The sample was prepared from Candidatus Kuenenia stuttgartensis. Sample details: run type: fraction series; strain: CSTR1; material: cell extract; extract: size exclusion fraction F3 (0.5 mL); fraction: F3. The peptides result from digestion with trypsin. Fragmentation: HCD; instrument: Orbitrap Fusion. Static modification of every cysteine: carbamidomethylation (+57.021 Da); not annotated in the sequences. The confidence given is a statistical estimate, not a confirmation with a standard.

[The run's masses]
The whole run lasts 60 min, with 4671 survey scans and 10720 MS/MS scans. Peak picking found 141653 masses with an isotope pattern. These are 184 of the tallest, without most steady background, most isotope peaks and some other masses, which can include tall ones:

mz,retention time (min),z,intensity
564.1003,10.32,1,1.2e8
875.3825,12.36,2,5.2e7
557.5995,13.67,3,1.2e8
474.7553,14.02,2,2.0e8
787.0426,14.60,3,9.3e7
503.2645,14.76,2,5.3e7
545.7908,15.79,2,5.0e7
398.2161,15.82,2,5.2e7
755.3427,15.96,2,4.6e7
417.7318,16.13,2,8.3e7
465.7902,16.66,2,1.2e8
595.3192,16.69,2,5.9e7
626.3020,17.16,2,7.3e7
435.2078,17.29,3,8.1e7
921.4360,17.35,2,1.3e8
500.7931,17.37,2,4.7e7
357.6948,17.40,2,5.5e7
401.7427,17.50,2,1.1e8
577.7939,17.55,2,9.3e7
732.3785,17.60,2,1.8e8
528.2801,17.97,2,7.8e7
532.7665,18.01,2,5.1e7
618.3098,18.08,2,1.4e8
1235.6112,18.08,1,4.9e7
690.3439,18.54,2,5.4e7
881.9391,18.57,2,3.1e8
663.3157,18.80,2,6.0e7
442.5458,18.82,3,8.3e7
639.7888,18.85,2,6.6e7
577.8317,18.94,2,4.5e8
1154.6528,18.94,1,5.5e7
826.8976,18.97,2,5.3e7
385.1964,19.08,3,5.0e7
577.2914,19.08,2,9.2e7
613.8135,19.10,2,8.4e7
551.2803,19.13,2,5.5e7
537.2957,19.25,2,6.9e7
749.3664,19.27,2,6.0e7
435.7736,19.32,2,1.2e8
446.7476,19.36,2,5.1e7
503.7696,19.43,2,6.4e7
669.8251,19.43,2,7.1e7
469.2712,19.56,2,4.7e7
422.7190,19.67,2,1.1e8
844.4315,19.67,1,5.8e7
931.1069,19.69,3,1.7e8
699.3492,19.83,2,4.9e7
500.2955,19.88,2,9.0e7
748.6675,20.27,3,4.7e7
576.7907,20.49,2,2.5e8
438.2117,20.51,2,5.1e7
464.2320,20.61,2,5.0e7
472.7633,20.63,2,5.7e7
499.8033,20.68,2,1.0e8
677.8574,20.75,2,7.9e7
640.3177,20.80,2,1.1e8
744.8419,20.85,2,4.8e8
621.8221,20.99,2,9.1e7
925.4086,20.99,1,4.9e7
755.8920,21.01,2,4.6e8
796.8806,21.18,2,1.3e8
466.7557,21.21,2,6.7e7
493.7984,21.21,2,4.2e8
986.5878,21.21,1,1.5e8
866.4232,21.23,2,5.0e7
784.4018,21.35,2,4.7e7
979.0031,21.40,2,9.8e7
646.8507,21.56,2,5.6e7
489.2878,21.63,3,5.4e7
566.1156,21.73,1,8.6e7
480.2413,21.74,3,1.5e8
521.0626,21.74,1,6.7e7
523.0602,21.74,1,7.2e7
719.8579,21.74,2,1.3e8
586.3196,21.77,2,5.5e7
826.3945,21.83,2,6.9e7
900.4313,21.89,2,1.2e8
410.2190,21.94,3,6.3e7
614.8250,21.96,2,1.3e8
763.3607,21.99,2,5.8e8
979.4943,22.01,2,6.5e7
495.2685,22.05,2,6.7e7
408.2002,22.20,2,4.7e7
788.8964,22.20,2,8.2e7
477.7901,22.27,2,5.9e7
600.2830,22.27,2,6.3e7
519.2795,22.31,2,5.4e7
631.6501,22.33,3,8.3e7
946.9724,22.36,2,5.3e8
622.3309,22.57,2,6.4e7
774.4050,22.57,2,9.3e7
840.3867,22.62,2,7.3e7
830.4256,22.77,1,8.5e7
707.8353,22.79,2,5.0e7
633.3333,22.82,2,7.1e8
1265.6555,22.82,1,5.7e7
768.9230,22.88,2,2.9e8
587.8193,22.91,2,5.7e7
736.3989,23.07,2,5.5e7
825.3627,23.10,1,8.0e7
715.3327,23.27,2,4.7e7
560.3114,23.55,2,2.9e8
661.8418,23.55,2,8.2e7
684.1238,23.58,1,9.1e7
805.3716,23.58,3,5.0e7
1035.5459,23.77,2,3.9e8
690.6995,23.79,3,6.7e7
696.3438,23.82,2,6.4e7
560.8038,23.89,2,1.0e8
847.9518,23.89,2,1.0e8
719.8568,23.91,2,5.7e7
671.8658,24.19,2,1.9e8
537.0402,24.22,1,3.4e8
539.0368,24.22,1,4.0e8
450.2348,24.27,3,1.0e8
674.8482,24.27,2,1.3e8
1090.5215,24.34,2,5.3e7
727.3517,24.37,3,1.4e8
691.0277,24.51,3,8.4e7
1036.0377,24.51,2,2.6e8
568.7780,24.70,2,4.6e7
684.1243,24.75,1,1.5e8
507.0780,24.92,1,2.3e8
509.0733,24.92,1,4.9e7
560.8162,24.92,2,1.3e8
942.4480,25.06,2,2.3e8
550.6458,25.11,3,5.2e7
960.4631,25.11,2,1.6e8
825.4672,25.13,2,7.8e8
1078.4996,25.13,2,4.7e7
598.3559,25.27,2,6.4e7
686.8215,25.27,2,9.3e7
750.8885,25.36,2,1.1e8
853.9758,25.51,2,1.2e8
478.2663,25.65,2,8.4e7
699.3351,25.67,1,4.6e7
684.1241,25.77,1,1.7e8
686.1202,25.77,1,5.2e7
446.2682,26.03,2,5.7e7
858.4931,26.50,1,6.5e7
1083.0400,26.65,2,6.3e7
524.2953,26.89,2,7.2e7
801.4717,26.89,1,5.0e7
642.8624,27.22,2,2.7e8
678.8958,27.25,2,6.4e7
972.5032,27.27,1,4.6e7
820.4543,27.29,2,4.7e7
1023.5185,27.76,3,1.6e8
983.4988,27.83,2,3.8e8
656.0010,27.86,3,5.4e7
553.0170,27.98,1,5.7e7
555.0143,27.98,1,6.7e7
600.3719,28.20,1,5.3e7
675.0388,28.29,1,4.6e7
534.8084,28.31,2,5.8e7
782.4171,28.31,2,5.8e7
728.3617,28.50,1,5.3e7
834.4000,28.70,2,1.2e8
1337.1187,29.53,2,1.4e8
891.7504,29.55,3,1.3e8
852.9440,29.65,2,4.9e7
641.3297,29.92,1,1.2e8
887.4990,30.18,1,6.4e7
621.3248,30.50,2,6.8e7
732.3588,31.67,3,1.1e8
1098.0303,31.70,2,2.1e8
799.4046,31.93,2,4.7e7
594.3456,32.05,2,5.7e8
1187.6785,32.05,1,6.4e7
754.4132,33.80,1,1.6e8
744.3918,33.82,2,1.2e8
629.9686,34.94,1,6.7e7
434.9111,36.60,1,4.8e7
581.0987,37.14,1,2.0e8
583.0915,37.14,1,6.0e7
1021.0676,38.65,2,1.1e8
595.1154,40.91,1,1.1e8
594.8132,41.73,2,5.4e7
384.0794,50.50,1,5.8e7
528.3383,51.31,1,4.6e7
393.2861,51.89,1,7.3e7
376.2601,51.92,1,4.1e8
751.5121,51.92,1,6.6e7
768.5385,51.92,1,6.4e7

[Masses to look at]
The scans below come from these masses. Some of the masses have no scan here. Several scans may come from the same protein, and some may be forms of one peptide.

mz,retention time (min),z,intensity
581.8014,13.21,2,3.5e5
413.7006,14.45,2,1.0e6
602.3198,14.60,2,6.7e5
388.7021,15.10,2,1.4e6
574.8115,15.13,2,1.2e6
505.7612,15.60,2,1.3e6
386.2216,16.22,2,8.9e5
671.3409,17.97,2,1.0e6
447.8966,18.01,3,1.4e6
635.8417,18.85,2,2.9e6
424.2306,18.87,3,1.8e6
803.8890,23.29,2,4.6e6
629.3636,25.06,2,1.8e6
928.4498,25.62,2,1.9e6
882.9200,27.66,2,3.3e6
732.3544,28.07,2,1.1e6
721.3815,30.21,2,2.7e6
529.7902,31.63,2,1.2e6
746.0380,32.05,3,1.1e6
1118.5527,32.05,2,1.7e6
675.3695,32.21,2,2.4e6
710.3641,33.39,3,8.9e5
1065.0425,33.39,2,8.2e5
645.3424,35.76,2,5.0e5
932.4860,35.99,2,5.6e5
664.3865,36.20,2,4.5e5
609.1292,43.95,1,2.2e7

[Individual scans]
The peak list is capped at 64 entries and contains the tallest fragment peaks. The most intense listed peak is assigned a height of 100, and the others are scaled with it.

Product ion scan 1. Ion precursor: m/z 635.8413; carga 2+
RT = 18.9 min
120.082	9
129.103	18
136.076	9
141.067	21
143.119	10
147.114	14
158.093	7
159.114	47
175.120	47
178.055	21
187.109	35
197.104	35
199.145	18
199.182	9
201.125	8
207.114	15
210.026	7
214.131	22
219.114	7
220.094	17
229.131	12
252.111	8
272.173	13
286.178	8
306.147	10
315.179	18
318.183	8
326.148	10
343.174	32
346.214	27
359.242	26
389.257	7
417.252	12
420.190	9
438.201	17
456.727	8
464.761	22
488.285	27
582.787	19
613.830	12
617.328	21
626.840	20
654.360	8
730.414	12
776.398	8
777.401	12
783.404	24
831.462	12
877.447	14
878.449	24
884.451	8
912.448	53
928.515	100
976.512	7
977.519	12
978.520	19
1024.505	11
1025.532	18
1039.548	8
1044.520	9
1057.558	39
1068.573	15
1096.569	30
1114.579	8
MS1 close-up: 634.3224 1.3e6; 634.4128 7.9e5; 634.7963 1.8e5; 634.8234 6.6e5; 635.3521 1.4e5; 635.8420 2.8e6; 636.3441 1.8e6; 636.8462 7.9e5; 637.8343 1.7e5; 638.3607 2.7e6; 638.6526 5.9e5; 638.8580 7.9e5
Possible sequences:
1. GREPTIEEIAR, almost certain
Source protein: RNA polymerase sigma factor SigA (rpoD, Q1PW65, Kuenenia stuttgartiensis)
Assigned peaks:
m/z 175.120: y1
m/z 359.242: y3
m/z 488.285: y4
m/z 617.328: y5
m/z 730.414: y6
m/z 831.462: y7
m/z 928.515: y8
m/z 464.761: y8^2
m/z 1057.558: y9
m/z 214.131: b2
m/z 343.174: b3
m/z 654.360: b6
m/z 783.404: b7
m/z 912.448: b8
m/z 456.727: b8^2
m/z 1025.532: b9
m/z 1096.569: b10
m/z 158.093: y1-NH3
m/z 229.131: y2-NH3
m/z 1039.548: y9-H2O
m/z 197.104: b2-NH3
m/z 326.148: b3-NH3
m/z 315.179: a3
m/z 884.451: a8
m/z 1068.573: a10
m/z 626.840: precursor-H2O^2

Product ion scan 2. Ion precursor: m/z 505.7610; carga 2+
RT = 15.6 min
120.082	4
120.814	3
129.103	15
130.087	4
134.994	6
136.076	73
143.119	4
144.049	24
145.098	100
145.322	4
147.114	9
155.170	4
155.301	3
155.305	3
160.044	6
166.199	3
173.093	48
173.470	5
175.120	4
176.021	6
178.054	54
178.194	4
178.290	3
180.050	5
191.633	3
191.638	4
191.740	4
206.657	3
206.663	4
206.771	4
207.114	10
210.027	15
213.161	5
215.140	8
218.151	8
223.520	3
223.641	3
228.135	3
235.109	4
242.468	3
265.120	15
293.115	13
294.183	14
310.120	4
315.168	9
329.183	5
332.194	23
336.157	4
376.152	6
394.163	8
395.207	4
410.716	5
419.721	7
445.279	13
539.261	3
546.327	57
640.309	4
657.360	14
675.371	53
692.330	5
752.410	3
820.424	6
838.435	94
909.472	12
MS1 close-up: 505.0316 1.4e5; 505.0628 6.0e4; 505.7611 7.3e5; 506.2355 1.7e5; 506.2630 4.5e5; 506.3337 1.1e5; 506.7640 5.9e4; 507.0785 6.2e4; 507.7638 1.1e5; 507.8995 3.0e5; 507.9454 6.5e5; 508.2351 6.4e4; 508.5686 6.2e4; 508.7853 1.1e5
Possible sequences:
1. TAYETLNAK, almost certain
Source protein: DNA recombination protein RmuC (KsCSTR_32960, Q1Q4J9, Kuenenia stuttgartiensis)
Assigned peaks:
m/z 147.114: y1
m/z 218.151: y2
m/z 332.194: y3
m/z 445.279: y4
m/z 546.327: y5
m/z 675.371: y6
m/z 838.435: y7
m/z 419.721: y7^2
m/z 909.472: y8
m/z 173.093: b2
m/z 336.157: b3
m/z 129.103: y1-H2O
m/z 130.087: y1-NH3
m/z 315.168: y3-NH3
m/z 657.360: y6-H2O
m/z 329.183: y6-H2O^2
m/z 820.424: y7-H2O
m/z 410.716: y7-H2O^2
m/z 145.098: a2
m/z 207.114: internal AY-CO
m/z 215.140: internal TL
m/z 228.135: internal LN
m/z 235.109: internal AY
m/z 265.120: internal YE-CO
m/z 293.115: internal YE
m/z 376.152: internal YET-H2O
m/z 394.163: internal YET
m/z 136.076: Imm-Y

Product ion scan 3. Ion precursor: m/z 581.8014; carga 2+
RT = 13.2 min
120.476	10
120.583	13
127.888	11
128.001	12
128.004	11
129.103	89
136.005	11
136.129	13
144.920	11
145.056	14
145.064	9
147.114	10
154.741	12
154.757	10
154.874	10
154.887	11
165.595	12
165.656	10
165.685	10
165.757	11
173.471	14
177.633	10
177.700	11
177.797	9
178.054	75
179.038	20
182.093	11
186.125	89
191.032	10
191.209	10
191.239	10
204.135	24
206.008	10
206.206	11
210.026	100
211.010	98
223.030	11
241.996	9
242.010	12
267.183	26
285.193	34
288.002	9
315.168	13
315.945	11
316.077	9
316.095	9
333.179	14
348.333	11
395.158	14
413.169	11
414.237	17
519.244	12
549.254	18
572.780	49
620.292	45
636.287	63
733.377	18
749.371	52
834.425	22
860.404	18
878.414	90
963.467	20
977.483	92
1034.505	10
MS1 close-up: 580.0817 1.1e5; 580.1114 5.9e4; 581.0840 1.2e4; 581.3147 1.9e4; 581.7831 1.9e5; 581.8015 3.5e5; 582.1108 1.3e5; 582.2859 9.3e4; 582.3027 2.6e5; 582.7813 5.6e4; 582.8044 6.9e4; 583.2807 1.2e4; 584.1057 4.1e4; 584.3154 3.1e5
Possible sequences:
1. GKVEISSEEGK, almost certain
Source protein: Chemotaxis protein CheA (cheA, Q1PXP0, Kuenenia stuttgartiensis)
Assigned peaks:
m/z 147.114: y1
m/z 204.135: y2
m/z 333.179: y3
m/z 549.254: y5
m/z 636.287: y6
m/z 749.371: y7
m/z 878.414: y8
m/z 977.483: y9
m/z 186.125: b2
m/z 285.193: b3
m/z 414.237: b4
m/z 129.103: y1-H2O
m/z 315.168: y3-H2O
m/z 860.404: y8-H2O
m/z 267.183: b3-H2O

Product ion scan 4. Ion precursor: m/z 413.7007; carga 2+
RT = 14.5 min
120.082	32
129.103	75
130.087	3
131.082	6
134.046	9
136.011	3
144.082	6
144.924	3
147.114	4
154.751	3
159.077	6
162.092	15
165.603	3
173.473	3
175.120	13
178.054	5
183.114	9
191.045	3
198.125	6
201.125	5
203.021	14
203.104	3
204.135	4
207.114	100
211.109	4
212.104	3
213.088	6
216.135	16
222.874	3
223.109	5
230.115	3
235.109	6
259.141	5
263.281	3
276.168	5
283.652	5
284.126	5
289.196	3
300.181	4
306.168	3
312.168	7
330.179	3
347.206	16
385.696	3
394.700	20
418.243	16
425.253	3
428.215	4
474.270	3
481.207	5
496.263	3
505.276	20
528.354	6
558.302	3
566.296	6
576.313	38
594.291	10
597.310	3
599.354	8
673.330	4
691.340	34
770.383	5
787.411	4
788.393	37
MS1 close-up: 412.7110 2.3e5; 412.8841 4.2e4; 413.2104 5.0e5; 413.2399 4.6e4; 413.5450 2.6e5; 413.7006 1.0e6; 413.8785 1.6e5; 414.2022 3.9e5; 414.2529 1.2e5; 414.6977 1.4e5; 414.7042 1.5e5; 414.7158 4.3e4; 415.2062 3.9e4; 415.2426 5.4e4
Possible sequences: none found
Several fragments fit a peptide of similar m/z: SFSKPNASAATR, charge 3, m/z 412.88; its peaks: y1 175.120, b2 235.109, y2 276.168, y3 347.206, y4 418.243, y5 505.276, y6 576.313, y8 787.411

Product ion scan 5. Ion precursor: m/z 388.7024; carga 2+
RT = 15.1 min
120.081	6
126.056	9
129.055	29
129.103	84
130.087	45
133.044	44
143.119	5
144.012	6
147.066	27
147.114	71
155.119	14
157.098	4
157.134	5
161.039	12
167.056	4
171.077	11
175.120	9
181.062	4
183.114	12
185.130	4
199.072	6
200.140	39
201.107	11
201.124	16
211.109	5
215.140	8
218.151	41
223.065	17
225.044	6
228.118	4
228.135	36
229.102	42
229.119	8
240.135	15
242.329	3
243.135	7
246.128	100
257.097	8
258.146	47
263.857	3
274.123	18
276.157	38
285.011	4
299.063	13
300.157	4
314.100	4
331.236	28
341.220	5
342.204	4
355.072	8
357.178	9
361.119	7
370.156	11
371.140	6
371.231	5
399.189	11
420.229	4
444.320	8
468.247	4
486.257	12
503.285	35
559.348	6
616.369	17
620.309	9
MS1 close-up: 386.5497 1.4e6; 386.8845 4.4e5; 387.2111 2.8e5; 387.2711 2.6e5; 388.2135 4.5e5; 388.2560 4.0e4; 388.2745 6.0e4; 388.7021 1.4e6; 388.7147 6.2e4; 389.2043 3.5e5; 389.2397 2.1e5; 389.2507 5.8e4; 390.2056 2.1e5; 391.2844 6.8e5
Possible sequences: no peptide assigned

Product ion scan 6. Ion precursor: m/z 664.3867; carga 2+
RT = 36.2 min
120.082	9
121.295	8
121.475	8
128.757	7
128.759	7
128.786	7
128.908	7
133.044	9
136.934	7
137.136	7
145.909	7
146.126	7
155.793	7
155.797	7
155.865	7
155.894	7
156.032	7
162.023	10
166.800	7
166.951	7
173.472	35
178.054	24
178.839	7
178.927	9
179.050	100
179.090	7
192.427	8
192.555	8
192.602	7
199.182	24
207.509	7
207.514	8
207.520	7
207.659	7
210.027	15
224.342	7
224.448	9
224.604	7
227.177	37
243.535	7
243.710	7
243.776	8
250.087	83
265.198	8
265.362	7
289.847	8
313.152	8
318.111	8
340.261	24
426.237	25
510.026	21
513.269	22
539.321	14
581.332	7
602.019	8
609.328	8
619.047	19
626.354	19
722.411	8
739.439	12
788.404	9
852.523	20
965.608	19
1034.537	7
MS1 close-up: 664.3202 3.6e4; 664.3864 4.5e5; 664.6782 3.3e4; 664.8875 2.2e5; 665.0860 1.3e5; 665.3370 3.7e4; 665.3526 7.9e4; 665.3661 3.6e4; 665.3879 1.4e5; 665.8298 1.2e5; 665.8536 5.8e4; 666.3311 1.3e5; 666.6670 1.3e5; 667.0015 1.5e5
Possible sequences:
1. ILLISPTNLIAC, almost certain
Source protein: DNA recombination protein RmuC (KsCSTR_32960, Q1Q4J9, Kuenenia stuttgartiensis)
Assigned peaks:
m/z 179.050: y1
m/z 250.087: y2
m/z 788.404: y7
m/z 227.177: b2
m/z 340.261: b3
m/z 852.523: b8
m/z 965.608: b9
m/z 199.182: a2
m/z 313.152: internal PTN
m/z 426.237: internal PTNL
m/z 539.321: internal PTNLI
m/z 133.044: Imm-C(cam)

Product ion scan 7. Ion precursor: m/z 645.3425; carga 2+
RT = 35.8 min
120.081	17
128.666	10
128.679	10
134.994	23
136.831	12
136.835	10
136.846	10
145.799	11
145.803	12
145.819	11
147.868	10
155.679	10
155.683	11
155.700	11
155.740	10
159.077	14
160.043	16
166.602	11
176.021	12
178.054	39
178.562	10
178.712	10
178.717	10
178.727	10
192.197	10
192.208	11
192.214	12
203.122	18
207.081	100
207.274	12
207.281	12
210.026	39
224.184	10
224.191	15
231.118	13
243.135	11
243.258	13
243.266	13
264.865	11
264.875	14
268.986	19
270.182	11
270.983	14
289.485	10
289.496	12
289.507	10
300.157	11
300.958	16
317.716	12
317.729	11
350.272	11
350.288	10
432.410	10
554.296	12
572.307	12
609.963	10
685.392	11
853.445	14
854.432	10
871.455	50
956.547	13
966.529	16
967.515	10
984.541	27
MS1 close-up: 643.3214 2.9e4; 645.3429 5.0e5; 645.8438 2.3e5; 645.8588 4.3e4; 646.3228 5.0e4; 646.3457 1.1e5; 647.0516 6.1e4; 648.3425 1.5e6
Possible sequences:
1. LGSNSLLEGLVMG, highly likely
Source protein: L-aspartate oxidase (nadB, A0A6G7GJ78, Kuenenia stuttgartiensis)
Assigned peaks:
m/z 207.081: y2
m/z 572.307: b6
m/z 685.392: b7
m/z 871.455: b9
m/z 984.541: b10
m/z 554.296: b6-H2O
m/z 853.445: b9-H2O
m/z 854.432: b9-NH3
m/z 966.529: b10-H2O
m/z 967.515: b10-NH3
m/z 956.547: a10
m/z 270.182: internal GLV
m/z 300.157: internal LEG

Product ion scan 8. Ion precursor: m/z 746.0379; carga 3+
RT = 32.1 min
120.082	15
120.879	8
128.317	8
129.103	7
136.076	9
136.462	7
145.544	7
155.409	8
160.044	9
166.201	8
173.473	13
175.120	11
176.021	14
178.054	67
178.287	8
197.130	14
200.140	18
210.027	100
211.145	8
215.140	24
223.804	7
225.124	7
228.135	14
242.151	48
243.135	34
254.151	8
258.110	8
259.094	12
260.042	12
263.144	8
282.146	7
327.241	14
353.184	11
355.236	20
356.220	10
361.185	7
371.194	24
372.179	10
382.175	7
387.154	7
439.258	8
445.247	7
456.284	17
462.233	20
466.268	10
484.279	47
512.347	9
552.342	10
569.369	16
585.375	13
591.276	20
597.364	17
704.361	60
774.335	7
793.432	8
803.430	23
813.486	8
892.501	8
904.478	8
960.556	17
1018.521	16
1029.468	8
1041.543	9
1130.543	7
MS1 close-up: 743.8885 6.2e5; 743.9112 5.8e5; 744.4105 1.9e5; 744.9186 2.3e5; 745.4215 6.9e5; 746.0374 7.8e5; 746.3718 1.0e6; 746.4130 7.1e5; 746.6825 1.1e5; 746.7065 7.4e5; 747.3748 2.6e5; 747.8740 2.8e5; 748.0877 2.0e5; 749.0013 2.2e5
Possible sequences:
1. ELEEQYLALENTVLETGER, almost certain
Source protein: RNA polymerase sigma factor SigA (rpoD, Q1PW65, Kuenenia stuttgartiensis)
Assigned peaks:
m/z 175.120: y1
m/z 361.185: y3
m/z 462.233: y4
m/z 591.276: y5
m/z 704.361: y6
m/z 803.430: y7
m/z 904.478: y8
m/z 1018.521: y9
m/z 243.135: b2
m/z 372.179: b3
m/z 1130.543: y10-NH3
m/z 225.124: b2-H2O
m/z 774.335: b6-H2O
m/z 215.140: a2
m/z 387.154: internal EEQ
m/z 136.076: Imm-Y

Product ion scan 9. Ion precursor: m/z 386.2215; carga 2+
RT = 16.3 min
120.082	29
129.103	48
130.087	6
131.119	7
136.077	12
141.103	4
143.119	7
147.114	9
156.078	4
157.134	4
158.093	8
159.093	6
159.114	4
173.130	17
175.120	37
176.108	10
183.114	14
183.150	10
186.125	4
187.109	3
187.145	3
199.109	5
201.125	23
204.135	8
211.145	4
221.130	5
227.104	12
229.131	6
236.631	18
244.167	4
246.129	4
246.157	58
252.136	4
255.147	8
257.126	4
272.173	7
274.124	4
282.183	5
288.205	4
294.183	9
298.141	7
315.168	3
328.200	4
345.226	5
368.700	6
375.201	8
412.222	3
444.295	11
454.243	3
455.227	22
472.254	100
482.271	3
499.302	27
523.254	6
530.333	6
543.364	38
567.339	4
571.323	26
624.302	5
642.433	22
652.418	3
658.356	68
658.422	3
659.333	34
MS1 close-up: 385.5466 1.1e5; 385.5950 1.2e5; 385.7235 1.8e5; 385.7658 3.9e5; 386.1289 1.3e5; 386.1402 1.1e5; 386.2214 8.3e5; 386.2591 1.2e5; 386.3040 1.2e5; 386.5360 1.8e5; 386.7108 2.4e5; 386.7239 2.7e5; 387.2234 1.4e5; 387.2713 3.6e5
Possible sequences:
1. ISVPEAR, almost certain
Source protein: RNA polymerase sigma factor SigA (rpoD, Q1PW65, Kuenenia stuttgartiensis)
Assigned peaks:
m/z 175.120: y1
m/z 246.157: y2
m/z 375.201: y3
m/z 472.254: y4
m/z 236.631: y4^2
m/z 571.323: y5
m/z 658.356: y6
m/z 201.125: b2
m/z 158.093: y1-NH3
m/z 229.131: y2-NH3
m/z 454.243: y4-H2O
m/z 455.227: y4-NH3
m/z 183.114: b2-H2O
m/z 282.183: b3-H2O
m/z 173.130: a2
m/z 159.114: internal SV-CO
m/z 187.109: internal SV
m/z 199.109: internal PE-CO
m/z 227.104: internal PE
m/z 298.141: internal PEA

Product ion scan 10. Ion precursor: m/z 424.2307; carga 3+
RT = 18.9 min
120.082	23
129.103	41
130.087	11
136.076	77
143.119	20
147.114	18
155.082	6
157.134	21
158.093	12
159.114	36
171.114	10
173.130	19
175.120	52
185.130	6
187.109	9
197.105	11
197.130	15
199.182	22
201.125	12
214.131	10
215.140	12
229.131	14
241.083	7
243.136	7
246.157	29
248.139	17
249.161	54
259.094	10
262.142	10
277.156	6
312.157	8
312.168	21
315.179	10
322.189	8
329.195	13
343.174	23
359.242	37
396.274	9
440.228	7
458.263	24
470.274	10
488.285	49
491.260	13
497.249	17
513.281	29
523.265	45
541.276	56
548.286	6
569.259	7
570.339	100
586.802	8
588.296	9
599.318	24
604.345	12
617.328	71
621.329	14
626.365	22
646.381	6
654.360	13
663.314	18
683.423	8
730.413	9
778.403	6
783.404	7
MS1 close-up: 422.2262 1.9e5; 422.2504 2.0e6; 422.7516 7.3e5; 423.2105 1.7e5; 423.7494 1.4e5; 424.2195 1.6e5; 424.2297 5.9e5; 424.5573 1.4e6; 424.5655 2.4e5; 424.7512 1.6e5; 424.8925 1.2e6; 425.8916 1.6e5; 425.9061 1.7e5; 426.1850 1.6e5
The same neutral mass as scan 1, in a different charge state and at about the same time. Recurring here: scan 1's b3, b6, b7, y1, y3, y4, y5 and y6.
Possible sequences:
1. GREPTIEEIAR, almost certain
Source protein: RNA polymerase sigma factor SigA (rpoD, Q1PW65, Kuenenia stuttgartiensis)
Assigned peaks:
m/z 175.120: y1
m/z 246.157: y2
m/z 359.242: y3
m/z 488.285: y4
m/z 617.328: y5
m/z 730.413: y6
m/z 214.131: b2
m/z 343.174: b3
m/z 440.228: b4
m/z 541.276: b5
m/z 654.360: b6
m/z 783.404: b7
m/z 158.093: y1-NH3
m/z 229.131: y2-NH3
m/z 470.274: y4-H2O
m/z 599.318: y5-H2O
m/z 197.105: b2-NH3
m/z 523.265: b5-H2O
m/z 315.179: a3
m/z 513.281: a5
m/z 626.365: a6

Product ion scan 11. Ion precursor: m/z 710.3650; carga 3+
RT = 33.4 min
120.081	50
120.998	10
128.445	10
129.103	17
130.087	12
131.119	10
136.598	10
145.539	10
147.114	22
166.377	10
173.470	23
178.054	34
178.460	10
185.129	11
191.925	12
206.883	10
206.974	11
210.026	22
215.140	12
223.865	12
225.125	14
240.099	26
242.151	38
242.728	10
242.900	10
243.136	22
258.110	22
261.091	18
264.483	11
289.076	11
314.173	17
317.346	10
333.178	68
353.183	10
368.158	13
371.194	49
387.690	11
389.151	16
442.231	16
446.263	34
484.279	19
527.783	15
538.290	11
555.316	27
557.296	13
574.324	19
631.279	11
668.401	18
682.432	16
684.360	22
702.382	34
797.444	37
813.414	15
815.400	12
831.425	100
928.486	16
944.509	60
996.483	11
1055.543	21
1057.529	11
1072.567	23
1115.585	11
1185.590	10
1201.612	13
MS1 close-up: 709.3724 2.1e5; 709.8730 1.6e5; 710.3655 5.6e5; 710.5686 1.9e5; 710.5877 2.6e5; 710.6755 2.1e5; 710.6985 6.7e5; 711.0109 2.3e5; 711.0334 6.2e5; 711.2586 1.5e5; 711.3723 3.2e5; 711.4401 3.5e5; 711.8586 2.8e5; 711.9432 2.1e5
Possible sequences:
1. LQEIALEMEQLEQQIGEK, almost certain
Source protein: RNA polymerase sigma factor SigA (rpoD, Q1PW65, Kuenenia stuttgartiensis)
Assigned peaks:
m/z 147.114: y1
m/z 333.178: y3
m/z 446.263: y4
m/z 574.324: y5
m/z 702.382: y6
m/z 831.425: y7
m/z 944.509: y8
m/z 1072.567: y9
m/z 1201.612: y10
m/z 242.151: b2
m/z 371.194: b3
m/z 484.279: b4
m/z 555.316: b5
m/z 668.401: b6
m/z 797.444: b7
m/z 928.486: b8
m/z 1057.529: b9
m/z 1185.590: b10
m/z 129.103: y1-H2O
m/z 130.087: y1-NH3
m/z 557.296: y5-NH3
m/z 813.414: y7-H2O
m/z 1055.543: y9-NH3
m/z 527.783: y9-H2O^2
m/z 225.125: b2-NH3
m/z 353.183: b3-H2O
m/z 538.290: b5-NH3
m/z 185.129: internal IA
m/z 215.140: internal EI-CO
m/z 240.099: internal QE-H2O
m/z 243.136: internal EI
m/z 258.110: internal QE
m/z 261.091: internal EM
m/z 314.173: internal EIA
m/z 389.151: internal MEQ
m/z 442.231: internal QEIA

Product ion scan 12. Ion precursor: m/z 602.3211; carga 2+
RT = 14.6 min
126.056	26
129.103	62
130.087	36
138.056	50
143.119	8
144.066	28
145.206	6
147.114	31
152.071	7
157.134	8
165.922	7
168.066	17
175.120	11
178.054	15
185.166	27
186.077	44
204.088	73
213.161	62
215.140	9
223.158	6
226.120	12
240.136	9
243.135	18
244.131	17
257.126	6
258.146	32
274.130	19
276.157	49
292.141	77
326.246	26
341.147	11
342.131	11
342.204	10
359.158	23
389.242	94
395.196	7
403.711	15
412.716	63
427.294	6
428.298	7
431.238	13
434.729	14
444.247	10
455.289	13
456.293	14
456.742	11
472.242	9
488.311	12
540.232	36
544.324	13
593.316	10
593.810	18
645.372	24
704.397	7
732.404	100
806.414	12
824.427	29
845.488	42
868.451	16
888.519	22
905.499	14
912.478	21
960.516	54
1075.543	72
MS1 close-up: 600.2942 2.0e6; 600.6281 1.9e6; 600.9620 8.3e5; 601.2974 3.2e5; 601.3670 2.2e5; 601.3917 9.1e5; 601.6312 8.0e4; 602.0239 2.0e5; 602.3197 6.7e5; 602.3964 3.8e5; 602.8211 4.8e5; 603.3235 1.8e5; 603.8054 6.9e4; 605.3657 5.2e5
Possible sequences:
1. KDDISTIQQR, almost certain
Source protein: Chemotaxis protein CheA (cheA, Q1PXP0, Kuenenia stuttgartiensis)
Assigned peaks:
m/z 175.120: y1
m/z 431.238: y3
m/z 544.324: y4
m/z 645.372: y5
m/z 732.404: y6
m/z 845.488: y7
m/z 960.516: y8
m/z 1075.543: y9
m/z 244.131: b2
m/z 359.158: b3
m/z 472.242: b4
m/z 226.120: b2-H2O
m/z 341.147: b3-H2O
m/z 342.131: b3-NH3
m/z 444.247: a4
m/z 593.316: precursor-H2O^2
m/z 593.810: precursor-NH3^2

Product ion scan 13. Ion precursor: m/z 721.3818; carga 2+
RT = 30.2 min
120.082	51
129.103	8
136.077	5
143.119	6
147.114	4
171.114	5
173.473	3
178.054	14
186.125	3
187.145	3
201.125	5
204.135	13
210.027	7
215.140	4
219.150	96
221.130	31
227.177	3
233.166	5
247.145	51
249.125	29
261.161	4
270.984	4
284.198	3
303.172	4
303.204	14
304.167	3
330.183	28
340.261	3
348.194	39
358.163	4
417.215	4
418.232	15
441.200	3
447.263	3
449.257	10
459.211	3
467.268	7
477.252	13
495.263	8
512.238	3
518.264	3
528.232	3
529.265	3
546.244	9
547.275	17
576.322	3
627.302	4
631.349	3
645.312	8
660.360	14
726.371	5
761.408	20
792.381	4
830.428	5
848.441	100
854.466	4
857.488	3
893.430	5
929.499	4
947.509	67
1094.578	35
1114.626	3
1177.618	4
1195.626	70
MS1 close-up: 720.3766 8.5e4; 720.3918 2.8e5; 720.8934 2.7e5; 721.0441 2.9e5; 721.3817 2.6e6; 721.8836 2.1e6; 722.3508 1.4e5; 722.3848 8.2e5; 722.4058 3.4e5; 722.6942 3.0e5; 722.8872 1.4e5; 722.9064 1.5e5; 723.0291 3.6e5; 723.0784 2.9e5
Possible sequences:
1. FVTFVSTLEDVGK, almost certain
Source protein: DNA recombination protein RmuC (KsCSTR_32960, Q1Q4J9, Kuenenia stuttgartiensis)
Assigned peaks:
m/z 147.114: y1
m/z 204.135: y2
m/z 303.204: y3
m/z 418.232: y4
m/z 547.275: y5
m/z 660.360: y6
m/z 761.408: y7
m/z 848.441: y8
m/z 947.509: y9
m/z 1094.578: y10
m/z 1195.626: y11
m/z 247.145: b2
m/z 348.194: b3
m/z 495.263: b4
m/z 129.103: y1-H2O
m/z 186.125: y2-H2O
m/z 529.265: y5-H2O
m/z 830.428: y8-H2O
m/z 929.499: y9-H2O
m/z 1177.618: y11-H2O
m/z 330.183: b3-H2O
m/z 477.252: b4-H2O
m/z 576.322: b5-H2O
m/z 219.150: a2
m/z 467.268: a4
m/z 187.145: internal TL-CO
m/z 201.125: internal VT
m/z 215.140: internal TL
m/z 221.130: internal TF-CO
m/z 249.125: internal TF
m/z 358.163: internal LED
m/z 447.263: internal VTFV
m/z 459.211: internal TLED
m/z 120.082: Imm-F

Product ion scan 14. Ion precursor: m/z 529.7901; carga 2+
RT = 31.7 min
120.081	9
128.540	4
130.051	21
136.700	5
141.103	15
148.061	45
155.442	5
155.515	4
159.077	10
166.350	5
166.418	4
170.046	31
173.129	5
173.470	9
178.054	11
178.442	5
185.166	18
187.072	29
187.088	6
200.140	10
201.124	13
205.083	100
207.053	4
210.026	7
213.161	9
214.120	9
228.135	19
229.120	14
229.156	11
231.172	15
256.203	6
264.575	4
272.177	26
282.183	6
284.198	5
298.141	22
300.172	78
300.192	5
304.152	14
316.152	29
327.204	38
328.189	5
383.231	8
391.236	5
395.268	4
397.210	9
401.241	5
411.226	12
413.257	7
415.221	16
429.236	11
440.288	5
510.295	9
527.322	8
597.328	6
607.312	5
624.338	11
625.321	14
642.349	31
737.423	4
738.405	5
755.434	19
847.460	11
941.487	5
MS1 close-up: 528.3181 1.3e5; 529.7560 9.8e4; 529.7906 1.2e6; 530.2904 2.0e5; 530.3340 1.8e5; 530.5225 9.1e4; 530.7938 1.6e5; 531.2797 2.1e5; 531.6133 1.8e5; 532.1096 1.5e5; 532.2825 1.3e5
Possible sequences:
1. IDSLVNLVGE, almost certain
Source protein: Chemotaxis protein CheA (cheA, Q1PXP0, Kuenenia stuttgartiensis)
Assigned peaks:
m/z 148.061: y1
m/z 205.083: y2
m/z 304.152: y3
m/z 229.120: b2
m/z 316.152: b3
m/z 429.236: b4
m/z 642.349: b6
m/z 755.434: b7
m/z 130.051: y1-H2O
m/z 187.072: y2-H2O
m/z 298.141: b3-H2O
m/z 411.226: b4-H2O
m/z 510.295: b5-H2O
m/z 624.338: b6-H2O
m/z 625.321: b6-NH3
m/z 737.423: b7-H2O
m/z 738.405: b7-NH3
m/z 201.124: a2
m/z 401.241: a4
m/z 185.166: internal LV-CO
m/z 200.140: internal NL-CO
m/z 213.161: internal LV
m/z 214.120: internal VN
m/z 228.135: internal NL
m/z 282.183: internal SLV-H2O
m/z 300.192: internal SLV
m/z 327.204: internal LVN
m/z 415.221: internal DSLV
m/z 440.288: internal LVNL

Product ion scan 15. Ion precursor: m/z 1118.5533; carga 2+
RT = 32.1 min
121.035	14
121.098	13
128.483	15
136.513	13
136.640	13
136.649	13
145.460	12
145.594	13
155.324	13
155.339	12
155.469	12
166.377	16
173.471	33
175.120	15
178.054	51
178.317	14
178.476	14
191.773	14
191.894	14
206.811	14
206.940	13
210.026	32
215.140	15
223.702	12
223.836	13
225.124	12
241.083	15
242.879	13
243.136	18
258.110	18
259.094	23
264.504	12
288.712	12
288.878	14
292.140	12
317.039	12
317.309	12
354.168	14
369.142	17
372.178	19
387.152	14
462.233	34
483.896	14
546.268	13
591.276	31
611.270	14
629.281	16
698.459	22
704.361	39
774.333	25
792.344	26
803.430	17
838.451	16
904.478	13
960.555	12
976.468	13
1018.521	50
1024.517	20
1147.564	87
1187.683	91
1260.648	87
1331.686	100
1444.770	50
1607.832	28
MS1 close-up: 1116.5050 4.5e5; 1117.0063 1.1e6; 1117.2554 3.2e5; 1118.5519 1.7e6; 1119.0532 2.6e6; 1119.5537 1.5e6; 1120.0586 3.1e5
Same neutral mass as scan 8, in a different charge state and at about the same time. Recurring here: scan 8's b3, y1, y4, y5, y6, y7, y8 and y9.
Possible sequences:
1. ELEEQYLALENTVLETGER, almost certain
Source protein: RNA polymerase sigma factor SigA (rpoD, Q1PW65, Kuenenia stuttgartiensis)
Assigned peaks:
m/z 175.120: y1
m/z 462.233: y4
m/z 591.276: y5
m/z 704.361: y6
m/z 803.430: y7
m/z 904.478: y8
m/z 1018.521: y9
m/z 1147.564: y10
m/z 1260.648: y11
m/z 1331.686: y12
m/z 1444.770: y13
m/z 1607.832: y14
m/z 243.136: b2
m/z 372.178: b3
m/z 629.281: b5
m/z 792.344: b6
m/z 976.468: b8
m/z 225.124: b2-H2O
m/z 354.168: b3-H2O
m/z 611.270: b5-H2O
m/z 774.333: b6-H2O
m/z 215.140: a2
m/z 241.083: internal EE-H2O
m/z 258.110: internal EQ
m/z 259.094: internal EE
m/z 369.142: internal EEQ-H2O
m/z 387.152: internal EEQ

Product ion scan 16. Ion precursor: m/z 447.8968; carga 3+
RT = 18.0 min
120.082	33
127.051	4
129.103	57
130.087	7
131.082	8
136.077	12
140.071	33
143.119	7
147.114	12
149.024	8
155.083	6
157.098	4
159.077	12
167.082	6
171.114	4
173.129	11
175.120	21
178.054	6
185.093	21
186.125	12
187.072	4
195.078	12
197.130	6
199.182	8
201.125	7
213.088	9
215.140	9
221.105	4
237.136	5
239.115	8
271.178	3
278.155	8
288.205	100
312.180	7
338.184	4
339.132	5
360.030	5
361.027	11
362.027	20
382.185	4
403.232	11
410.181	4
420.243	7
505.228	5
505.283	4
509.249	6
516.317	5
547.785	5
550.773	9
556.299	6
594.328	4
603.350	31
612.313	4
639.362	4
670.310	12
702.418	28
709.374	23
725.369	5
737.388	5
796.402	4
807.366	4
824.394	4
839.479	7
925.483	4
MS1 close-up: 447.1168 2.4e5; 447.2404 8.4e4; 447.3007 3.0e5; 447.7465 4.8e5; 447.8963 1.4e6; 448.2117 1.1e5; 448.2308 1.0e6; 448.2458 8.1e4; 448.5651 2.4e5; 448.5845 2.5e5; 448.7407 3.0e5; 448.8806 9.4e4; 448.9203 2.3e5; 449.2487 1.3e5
Possible sequences:
1. ETGNTHVSLDIR, almost certain
Source protein: L-aspartate oxidase (nadB, A0A6G7GJ78, Kuenenia stuttgartiensis)
Assigned peaks:
m/z 175.120: y1
m/z 288.205: y2
m/z 403.232: y3
m/z 516.317: y4
m/z 603.350: y5
m/z 702.418: y6
m/z 839.479: y7
m/z 420.243: y7^2
m/z 556.299: y10^2
m/z 271.178: y2-NH3
m/z 547.785: y10-NH3^2
m/z 213.088: b2-H2O
m/z 338.184: internal THV
m/z 410.181: internal GNTH

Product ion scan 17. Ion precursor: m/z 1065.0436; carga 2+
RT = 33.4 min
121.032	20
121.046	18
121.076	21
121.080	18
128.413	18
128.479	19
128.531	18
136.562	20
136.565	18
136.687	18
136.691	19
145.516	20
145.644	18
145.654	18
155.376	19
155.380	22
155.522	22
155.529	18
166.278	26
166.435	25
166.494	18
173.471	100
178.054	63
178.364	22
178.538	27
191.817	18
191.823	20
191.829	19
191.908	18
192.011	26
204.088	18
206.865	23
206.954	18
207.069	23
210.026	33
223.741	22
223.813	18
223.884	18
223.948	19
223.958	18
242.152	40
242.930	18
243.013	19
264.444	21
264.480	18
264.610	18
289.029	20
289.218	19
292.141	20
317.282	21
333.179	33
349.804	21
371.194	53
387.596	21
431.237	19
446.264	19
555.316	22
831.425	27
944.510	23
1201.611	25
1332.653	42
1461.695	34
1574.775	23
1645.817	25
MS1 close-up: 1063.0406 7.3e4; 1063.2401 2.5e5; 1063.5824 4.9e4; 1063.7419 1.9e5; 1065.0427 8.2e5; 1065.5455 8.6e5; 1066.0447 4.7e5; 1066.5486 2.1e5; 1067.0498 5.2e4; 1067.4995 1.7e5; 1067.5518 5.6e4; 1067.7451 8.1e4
The same neutral mass as scan 11, at another charge and at about the same time. Recurring here: that scan's b2, b3, b5, y3, y4, y7, y8 and y10.
Possible sequences:
1. LQEIALEMEQLEQQIGEK, almost certain
Source protein: RNA polymerase sigma factor SigA (rpoD, Q1PW65, Kuenenia stuttgartiensis)
Assigned peaks:
m/z 333.179: y3
m/z 446.264: y4
m/z 831.425: y7
m/z 944.510: y8
m/z 1201.611: y10
m/z 1332.653: y11
m/z 1461.695: y12
m/z 1574.775: y13
m/z 1645.817: y14
m/z 242.152: b2
m/z 371.194: b3
m/z 555.316: b5

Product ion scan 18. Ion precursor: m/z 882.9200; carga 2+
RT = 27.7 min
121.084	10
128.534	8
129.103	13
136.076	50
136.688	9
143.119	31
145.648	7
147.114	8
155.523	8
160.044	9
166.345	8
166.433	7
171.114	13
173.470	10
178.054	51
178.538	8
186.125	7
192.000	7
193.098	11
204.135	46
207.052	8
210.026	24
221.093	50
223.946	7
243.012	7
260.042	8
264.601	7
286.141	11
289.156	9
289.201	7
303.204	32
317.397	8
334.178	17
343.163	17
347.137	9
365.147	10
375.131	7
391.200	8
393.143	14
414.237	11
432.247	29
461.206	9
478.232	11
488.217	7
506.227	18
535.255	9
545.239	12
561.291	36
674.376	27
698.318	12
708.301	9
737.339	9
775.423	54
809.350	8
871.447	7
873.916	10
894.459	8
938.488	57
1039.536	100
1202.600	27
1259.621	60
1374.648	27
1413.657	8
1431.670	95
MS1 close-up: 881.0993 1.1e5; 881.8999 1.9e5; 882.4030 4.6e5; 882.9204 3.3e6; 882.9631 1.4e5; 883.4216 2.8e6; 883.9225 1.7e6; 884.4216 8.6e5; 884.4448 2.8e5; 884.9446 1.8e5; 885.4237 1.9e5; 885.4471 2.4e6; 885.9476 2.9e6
Possible sequences:
1. YGIGDGYTYTLEEVGK, almost certain
Source protein: RNA polymerase sigma factor SigA (rpoD, Q1PW65, Kuenenia stuttgartiensis)
Assigned peaks:
m/z 147.114: y1
m/z 204.135: y2
m/z 303.204: y3
m/z 432.247: y4
m/z 561.291: y5
m/z 674.376: y6
m/z 775.423: y7
m/z 938.488: y8
m/z 1039.536: y9
m/z 1202.600: y10
m/z 1259.621: y11
m/z 1374.648: y12
m/z 1431.670: y13
m/z 221.093: b2
m/z 334.178: b3
m/z 391.200: b4
m/z 506.227: b5
m/z 129.103: y1-H2O
m/z 186.125: y2-H2O
m/z 414.237: y4-H2O
m/z 1413.657: y13-H2O
m/z 488.217: b5-H2O
m/z 545.239: b6-H2O
m/z 708.301: b7-H2O
m/z 809.350: b8-H2O
m/z 193.098: a2
m/z 478.232: a5
m/z 873.916: precursor-H2O^2
m/z 143.119: internal GI-CO
m/z 171.114: internal GI
m/z 286.141: internal IGD
m/z 343.163: internal GIGD
m/z 393.143: internal GDGY
m/z 136.076: Imm-Y

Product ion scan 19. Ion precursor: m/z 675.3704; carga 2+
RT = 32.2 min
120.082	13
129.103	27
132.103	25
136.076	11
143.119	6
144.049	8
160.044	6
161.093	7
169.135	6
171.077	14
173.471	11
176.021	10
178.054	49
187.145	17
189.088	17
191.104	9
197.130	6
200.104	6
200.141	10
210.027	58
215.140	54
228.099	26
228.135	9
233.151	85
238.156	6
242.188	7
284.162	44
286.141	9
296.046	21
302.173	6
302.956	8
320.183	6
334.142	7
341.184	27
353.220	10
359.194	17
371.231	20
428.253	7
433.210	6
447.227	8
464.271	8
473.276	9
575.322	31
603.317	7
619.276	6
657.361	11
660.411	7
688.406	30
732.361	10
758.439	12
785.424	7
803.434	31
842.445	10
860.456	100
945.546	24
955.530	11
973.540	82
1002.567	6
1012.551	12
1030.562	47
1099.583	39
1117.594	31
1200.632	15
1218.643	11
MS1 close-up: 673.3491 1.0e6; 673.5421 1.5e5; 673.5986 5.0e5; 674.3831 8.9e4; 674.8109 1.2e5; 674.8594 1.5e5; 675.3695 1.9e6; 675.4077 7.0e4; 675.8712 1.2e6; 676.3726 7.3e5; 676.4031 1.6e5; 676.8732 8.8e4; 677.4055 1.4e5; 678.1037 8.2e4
Possible sequences:
1. KLEGFLDGIGSTI, almost certain
Source protein: RNA polymerase sigma factor SigA (rpoD, Q1PW65, Kuenenia stuttgartiensis)
Assigned peaks:
m/z 132.103: y1
m/z 233.151: y2
m/z 320.183: y3
m/z 242.188: b2
m/z 371.231: b3
m/z 428.253: b4
m/z 575.322: b5
m/z 688.406: b6
m/z 803.434: b7
m/z 860.456: b8
m/z 973.540: b9
m/z 1030.562: b10
m/z 1117.594: b11
m/z 1218.643: b12
m/z 215.140: y2-H2O
m/z 302.173: y3-H2O
m/z 359.194: y4-H2O
m/z 353.220: b3-H2O
m/z 785.424: b7-H2O
m/z 842.445: b8-H2O
m/z 955.530: b9-H2O
m/z 1012.551: b10-H2O
m/z 1099.583: b11-H2O
m/z 1200.632: b12-H2O
m/z 660.411: a6
m/z 945.546: a9
m/z 1002.567: a10
m/z 161.093: internal ST-CO
m/z 171.077: internal ST-H2O
m/z 189.088: internal ST
m/z 228.135: internal GIG
m/z 286.141: internal LDG
m/z 334.142: internal EGF
m/z 433.210: internal GFLD
m/z 447.227: internal LEGF
m/z 120.082: Imm-F

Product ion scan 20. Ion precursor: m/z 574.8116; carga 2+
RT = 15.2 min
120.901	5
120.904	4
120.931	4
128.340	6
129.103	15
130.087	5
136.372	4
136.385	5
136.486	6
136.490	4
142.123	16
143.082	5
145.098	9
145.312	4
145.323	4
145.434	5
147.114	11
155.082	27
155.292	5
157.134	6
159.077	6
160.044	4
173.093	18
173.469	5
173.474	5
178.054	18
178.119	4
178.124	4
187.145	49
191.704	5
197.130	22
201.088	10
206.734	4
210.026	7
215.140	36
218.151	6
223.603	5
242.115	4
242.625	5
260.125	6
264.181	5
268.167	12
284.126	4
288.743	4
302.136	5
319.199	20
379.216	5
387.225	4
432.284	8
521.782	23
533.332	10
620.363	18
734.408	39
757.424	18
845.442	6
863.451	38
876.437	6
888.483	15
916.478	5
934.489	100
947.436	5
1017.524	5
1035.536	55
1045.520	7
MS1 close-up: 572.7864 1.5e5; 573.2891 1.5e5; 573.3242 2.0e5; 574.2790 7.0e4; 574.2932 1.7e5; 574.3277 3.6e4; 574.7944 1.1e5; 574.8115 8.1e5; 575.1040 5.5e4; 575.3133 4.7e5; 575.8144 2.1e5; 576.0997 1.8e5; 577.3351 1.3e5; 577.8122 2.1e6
Possible sequences:
1. ITAENSTLTAK, almost certain
Source protein: DNA recombination protein RmuC (KsCSTR_32960, Q1Q4J9, Kuenenia stuttgartiensis)
Assigned peaks:
m/z 147.114: y1
m/z 218.151: y2
m/z 319.199: y3
m/z 432.284: y4
m/z 533.332: y5
m/z 620.363: y6
m/z 734.408: y7
m/z 863.451: y8
m/z 934.489: y9
m/z 1035.536: y10
m/z 215.140: b2
m/z 129.103: y1-H2O
m/z 130.087: y1-NH3
m/z 845.442: y8-H2O
m/z 916.478: y9-H2O
m/z 1017.524: y10-H2O
m/z 197.130: b2-H2O
m/z 268.167: b3-H2O
m/z 187.145: a2
m/z 145.098: internal TA-CO
m/z 155.082: internal TA-H2O
m/z 173.093: internal TA
m/z 201.088: internal AE
m/z 284.126: internal TAE-H2O
m/z 302.136: internal TAE
m/z 387.225: internal TLTA

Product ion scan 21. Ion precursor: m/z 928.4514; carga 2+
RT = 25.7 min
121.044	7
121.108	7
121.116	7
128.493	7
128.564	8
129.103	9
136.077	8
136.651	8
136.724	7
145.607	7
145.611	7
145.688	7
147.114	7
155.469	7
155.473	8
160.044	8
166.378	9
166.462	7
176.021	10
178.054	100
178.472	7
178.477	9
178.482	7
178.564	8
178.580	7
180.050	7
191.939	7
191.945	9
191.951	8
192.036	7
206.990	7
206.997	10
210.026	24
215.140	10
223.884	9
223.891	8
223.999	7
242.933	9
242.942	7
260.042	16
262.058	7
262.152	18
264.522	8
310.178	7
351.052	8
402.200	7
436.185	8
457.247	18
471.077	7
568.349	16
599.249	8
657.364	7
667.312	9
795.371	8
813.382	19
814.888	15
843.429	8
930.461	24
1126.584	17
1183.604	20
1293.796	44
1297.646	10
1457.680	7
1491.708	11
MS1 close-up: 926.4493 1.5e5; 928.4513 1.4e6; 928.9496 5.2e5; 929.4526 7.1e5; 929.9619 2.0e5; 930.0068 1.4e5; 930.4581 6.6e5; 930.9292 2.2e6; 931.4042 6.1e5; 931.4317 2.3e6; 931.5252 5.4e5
Possible sequences:
1. LGVECNGPVSADTVFYK, almost certain
Source protein: 4-hydroxythreonine-4-phosphate dehydrogenase (pdxA, Q1Q0V0, Kuenenia stuttgartiensis)
Assigned peaks:
m/z 147.114: y1
m/z 310.178: y2
m/z 457.247: y3
m/z 657.364: y5
m/z 843.429: y7
m/z 930.461: y8
m/z 1126.584: y10
m/z 1183.604: y11
m/z 1297.646: y12
m/z 1457.680: y13
m/z 129.103: y1-H2O
m/z 136.077: Imm-Y

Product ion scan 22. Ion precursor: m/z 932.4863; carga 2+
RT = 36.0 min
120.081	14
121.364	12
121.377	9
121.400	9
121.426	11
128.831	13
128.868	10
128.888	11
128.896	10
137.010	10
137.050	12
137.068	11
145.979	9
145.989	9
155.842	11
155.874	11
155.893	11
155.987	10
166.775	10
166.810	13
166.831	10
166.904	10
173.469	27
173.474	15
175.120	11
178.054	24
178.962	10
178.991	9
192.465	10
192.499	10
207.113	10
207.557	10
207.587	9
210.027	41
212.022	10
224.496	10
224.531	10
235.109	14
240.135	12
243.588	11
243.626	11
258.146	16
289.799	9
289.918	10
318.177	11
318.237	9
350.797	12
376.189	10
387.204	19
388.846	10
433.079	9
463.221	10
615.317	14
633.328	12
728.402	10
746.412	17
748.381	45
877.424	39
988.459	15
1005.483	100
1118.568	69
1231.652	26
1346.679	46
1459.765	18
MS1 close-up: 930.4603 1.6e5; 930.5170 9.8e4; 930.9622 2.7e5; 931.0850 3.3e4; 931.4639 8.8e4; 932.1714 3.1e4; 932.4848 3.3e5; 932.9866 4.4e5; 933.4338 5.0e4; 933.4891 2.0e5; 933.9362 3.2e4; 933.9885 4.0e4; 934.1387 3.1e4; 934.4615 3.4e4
Possible sequences:
1. GLSFLDLIQEGNTGLMR, almost certain
Source protein: RNA polymerase sigma factor SigA (rpoD, Q1PW65, Kuenenia stuttgartiensis)
Assigned peaks:
m/z 175.120: y1
m/z 748.381: y7
m/z 877.424: y8
m/z 1005.483: y9
m/z 1118.568: y10
m/z 1231.652: y11
m/z 1346.679: y12
m/z 1459.765: y13
m/z 258.146: b3
m/z 633.328: b6
m/z 746.412: b7
m/z 988.459: y9-NH3
m/z 240.135: b3-H2O
m/z 387.204: b4-H2O
m/z 615.317: b6-H2O
m/z 728.402: b7-H2O
m/z 207.113: internal SF-CO
m/z 235.109: internal SF
m/z 376.189: internal FLD
m/z 463.221: internal SFLD
m/z 120.081: Imm-F

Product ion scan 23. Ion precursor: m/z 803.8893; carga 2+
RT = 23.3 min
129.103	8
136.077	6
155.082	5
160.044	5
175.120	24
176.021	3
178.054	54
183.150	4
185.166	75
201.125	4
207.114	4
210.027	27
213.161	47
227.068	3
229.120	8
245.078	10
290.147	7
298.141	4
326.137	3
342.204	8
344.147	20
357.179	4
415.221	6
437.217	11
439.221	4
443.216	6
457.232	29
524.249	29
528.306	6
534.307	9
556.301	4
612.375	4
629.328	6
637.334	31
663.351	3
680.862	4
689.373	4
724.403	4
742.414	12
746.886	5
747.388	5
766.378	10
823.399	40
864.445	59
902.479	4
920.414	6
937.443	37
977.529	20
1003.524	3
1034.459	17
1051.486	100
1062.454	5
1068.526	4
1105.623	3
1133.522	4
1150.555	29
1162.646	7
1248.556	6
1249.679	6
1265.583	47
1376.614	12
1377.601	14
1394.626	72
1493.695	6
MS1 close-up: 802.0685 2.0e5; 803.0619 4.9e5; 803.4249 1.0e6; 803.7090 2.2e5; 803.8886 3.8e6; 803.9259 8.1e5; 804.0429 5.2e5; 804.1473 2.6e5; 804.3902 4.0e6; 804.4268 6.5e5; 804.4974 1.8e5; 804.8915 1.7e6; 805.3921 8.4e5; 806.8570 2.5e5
Possible sequences:
1. IVEDVNNGELSFDR, almost certain
Source protein: RNA polymerase sigma factor SigA (rpoD, Q1PW65, Kuenenia stuttgartiensis)
Assigned peaks:
m/z 175.120: y1
m/z 290.147: y2
m/z 437.217: y3
m/z 524.249: y4
m/z 637.334: y5
m/z 766.378: y6
m/z 823.399: y7
m/z 937.443: y8
m/z 1051.486: y9
m/z 1150.555: y10
m/z 1265.583: y11
m/z 1394.626: y12
m/z 1493.695: y13
m/z 213.161: b2
m/z 342.204: b3
m/z 457.232: b4
m/z 556.301: b5
m/z 920.414: y8-NH3
m/z 1034.459: y9-NH3
m/z 1133.522: y10-NH3
m/z 1248.556: y11-NH3
m/z 1376.614: y12-H2O
m/z 1377.601: y12-NH3
m/z 439.221: b4-H2O
m/z 185.166: a2
m/z 528.306: a5
m/z 201.125: internal LS
m/z 227.068: internal ED-H2O
m/z 229.120: internal VE
m/z 245.078: internal ED
m/z 326.137: internal VED-H2O
m/z 344.147: internal VED
m/z 443.216: internal VEDV

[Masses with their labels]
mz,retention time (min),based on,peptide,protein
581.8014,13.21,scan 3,GKVEISSEEGK,cheA
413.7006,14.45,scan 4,unassigned,-
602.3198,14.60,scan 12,KDDISTIQQR,cheA
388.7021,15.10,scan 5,unassigned,-
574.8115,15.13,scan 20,ITAENSTLTAK,DNA recombination protein RmuC (Q1Q4J9)
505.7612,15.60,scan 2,TAYETLNAK,DNA recombination protein RmuC (Q1Q4J9)
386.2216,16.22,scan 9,ISVPEAR,rpoD
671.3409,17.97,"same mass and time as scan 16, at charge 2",ETGNTHVSLDIR,nadB
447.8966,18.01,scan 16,ETGNTHVSLDIR,nadB
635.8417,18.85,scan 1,GREPTIEEIAR,rpoD
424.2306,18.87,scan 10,GREPTIEEIAR,rpoD
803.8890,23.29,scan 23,IVEDVNNGELSFDR,rpoD
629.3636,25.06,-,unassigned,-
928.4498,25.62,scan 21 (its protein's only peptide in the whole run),LGVECNGPVSADTVFYK,pdxA (rests on one peptide)
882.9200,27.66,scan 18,YGIGDGYTYTLEEVGK,rpoD
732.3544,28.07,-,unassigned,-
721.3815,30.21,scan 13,FVTFVSTLEDVGK,DNA recombination protein RmuC (Q1Q4J9)
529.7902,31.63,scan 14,IDSLVNLVGE,cheA
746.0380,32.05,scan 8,ELEEQYLALENTVLETGER,rpoD
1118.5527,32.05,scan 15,ELEEQYLALENTVLETGER,rpoD
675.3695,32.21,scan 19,KLEGFLDGIGSTI,rpoD
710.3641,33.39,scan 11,LQEIALEMEQLEQQIGEK,rpoD
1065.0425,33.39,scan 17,LQEIALEMEQLEQQIGEK,rpoD
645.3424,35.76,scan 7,LGSNSLLEGLVMG,nadB
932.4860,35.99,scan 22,GLSFLDLIQEGNTGLMR,rpoD
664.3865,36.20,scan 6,ILLISPTNLIAC,DNA recombination protein RmuC (Q1Q4J9)
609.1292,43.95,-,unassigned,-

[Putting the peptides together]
- Scans 1, 8, 9, 10, 11, 15, 17, 18, 19, 22 and 23: 8 peptides of RNA polymerase sigma factor SigA (rpoD, Q1PW65, Kuenenia stuttgartiensis). These scans cover residues 145-158, 243-260, 272-290, 331-347, 408-418, 422-428, 496-511 and 539-551 of its 551 residues.
- Scans 2, 6, 13 and 20: 4 peptides of DNA recombination protein RmuC (KsCSTR_32960, Q1Q4J9, Kuenenia stuttgartiensis). These scans cover residues 33-41, 164-174, 423-434 and 465-477 of its 550 residues.
- Scans 3, 12 and 14: 3 peptides of Chemotaxis protein CheA (cheA, Q1PXP0, Kuenenia stuttgartiensis). These scans cover residues 234-243, 447-457 and 499-508 of its 606 residues.
- Scans 7 and 16: 2 peptides of L-aspartate oxidase (nadB, A0A6G7GJ78, Kuenenia stuttgartiensis). These scans cover residues 306-317 and 390-402 of its 535 residues.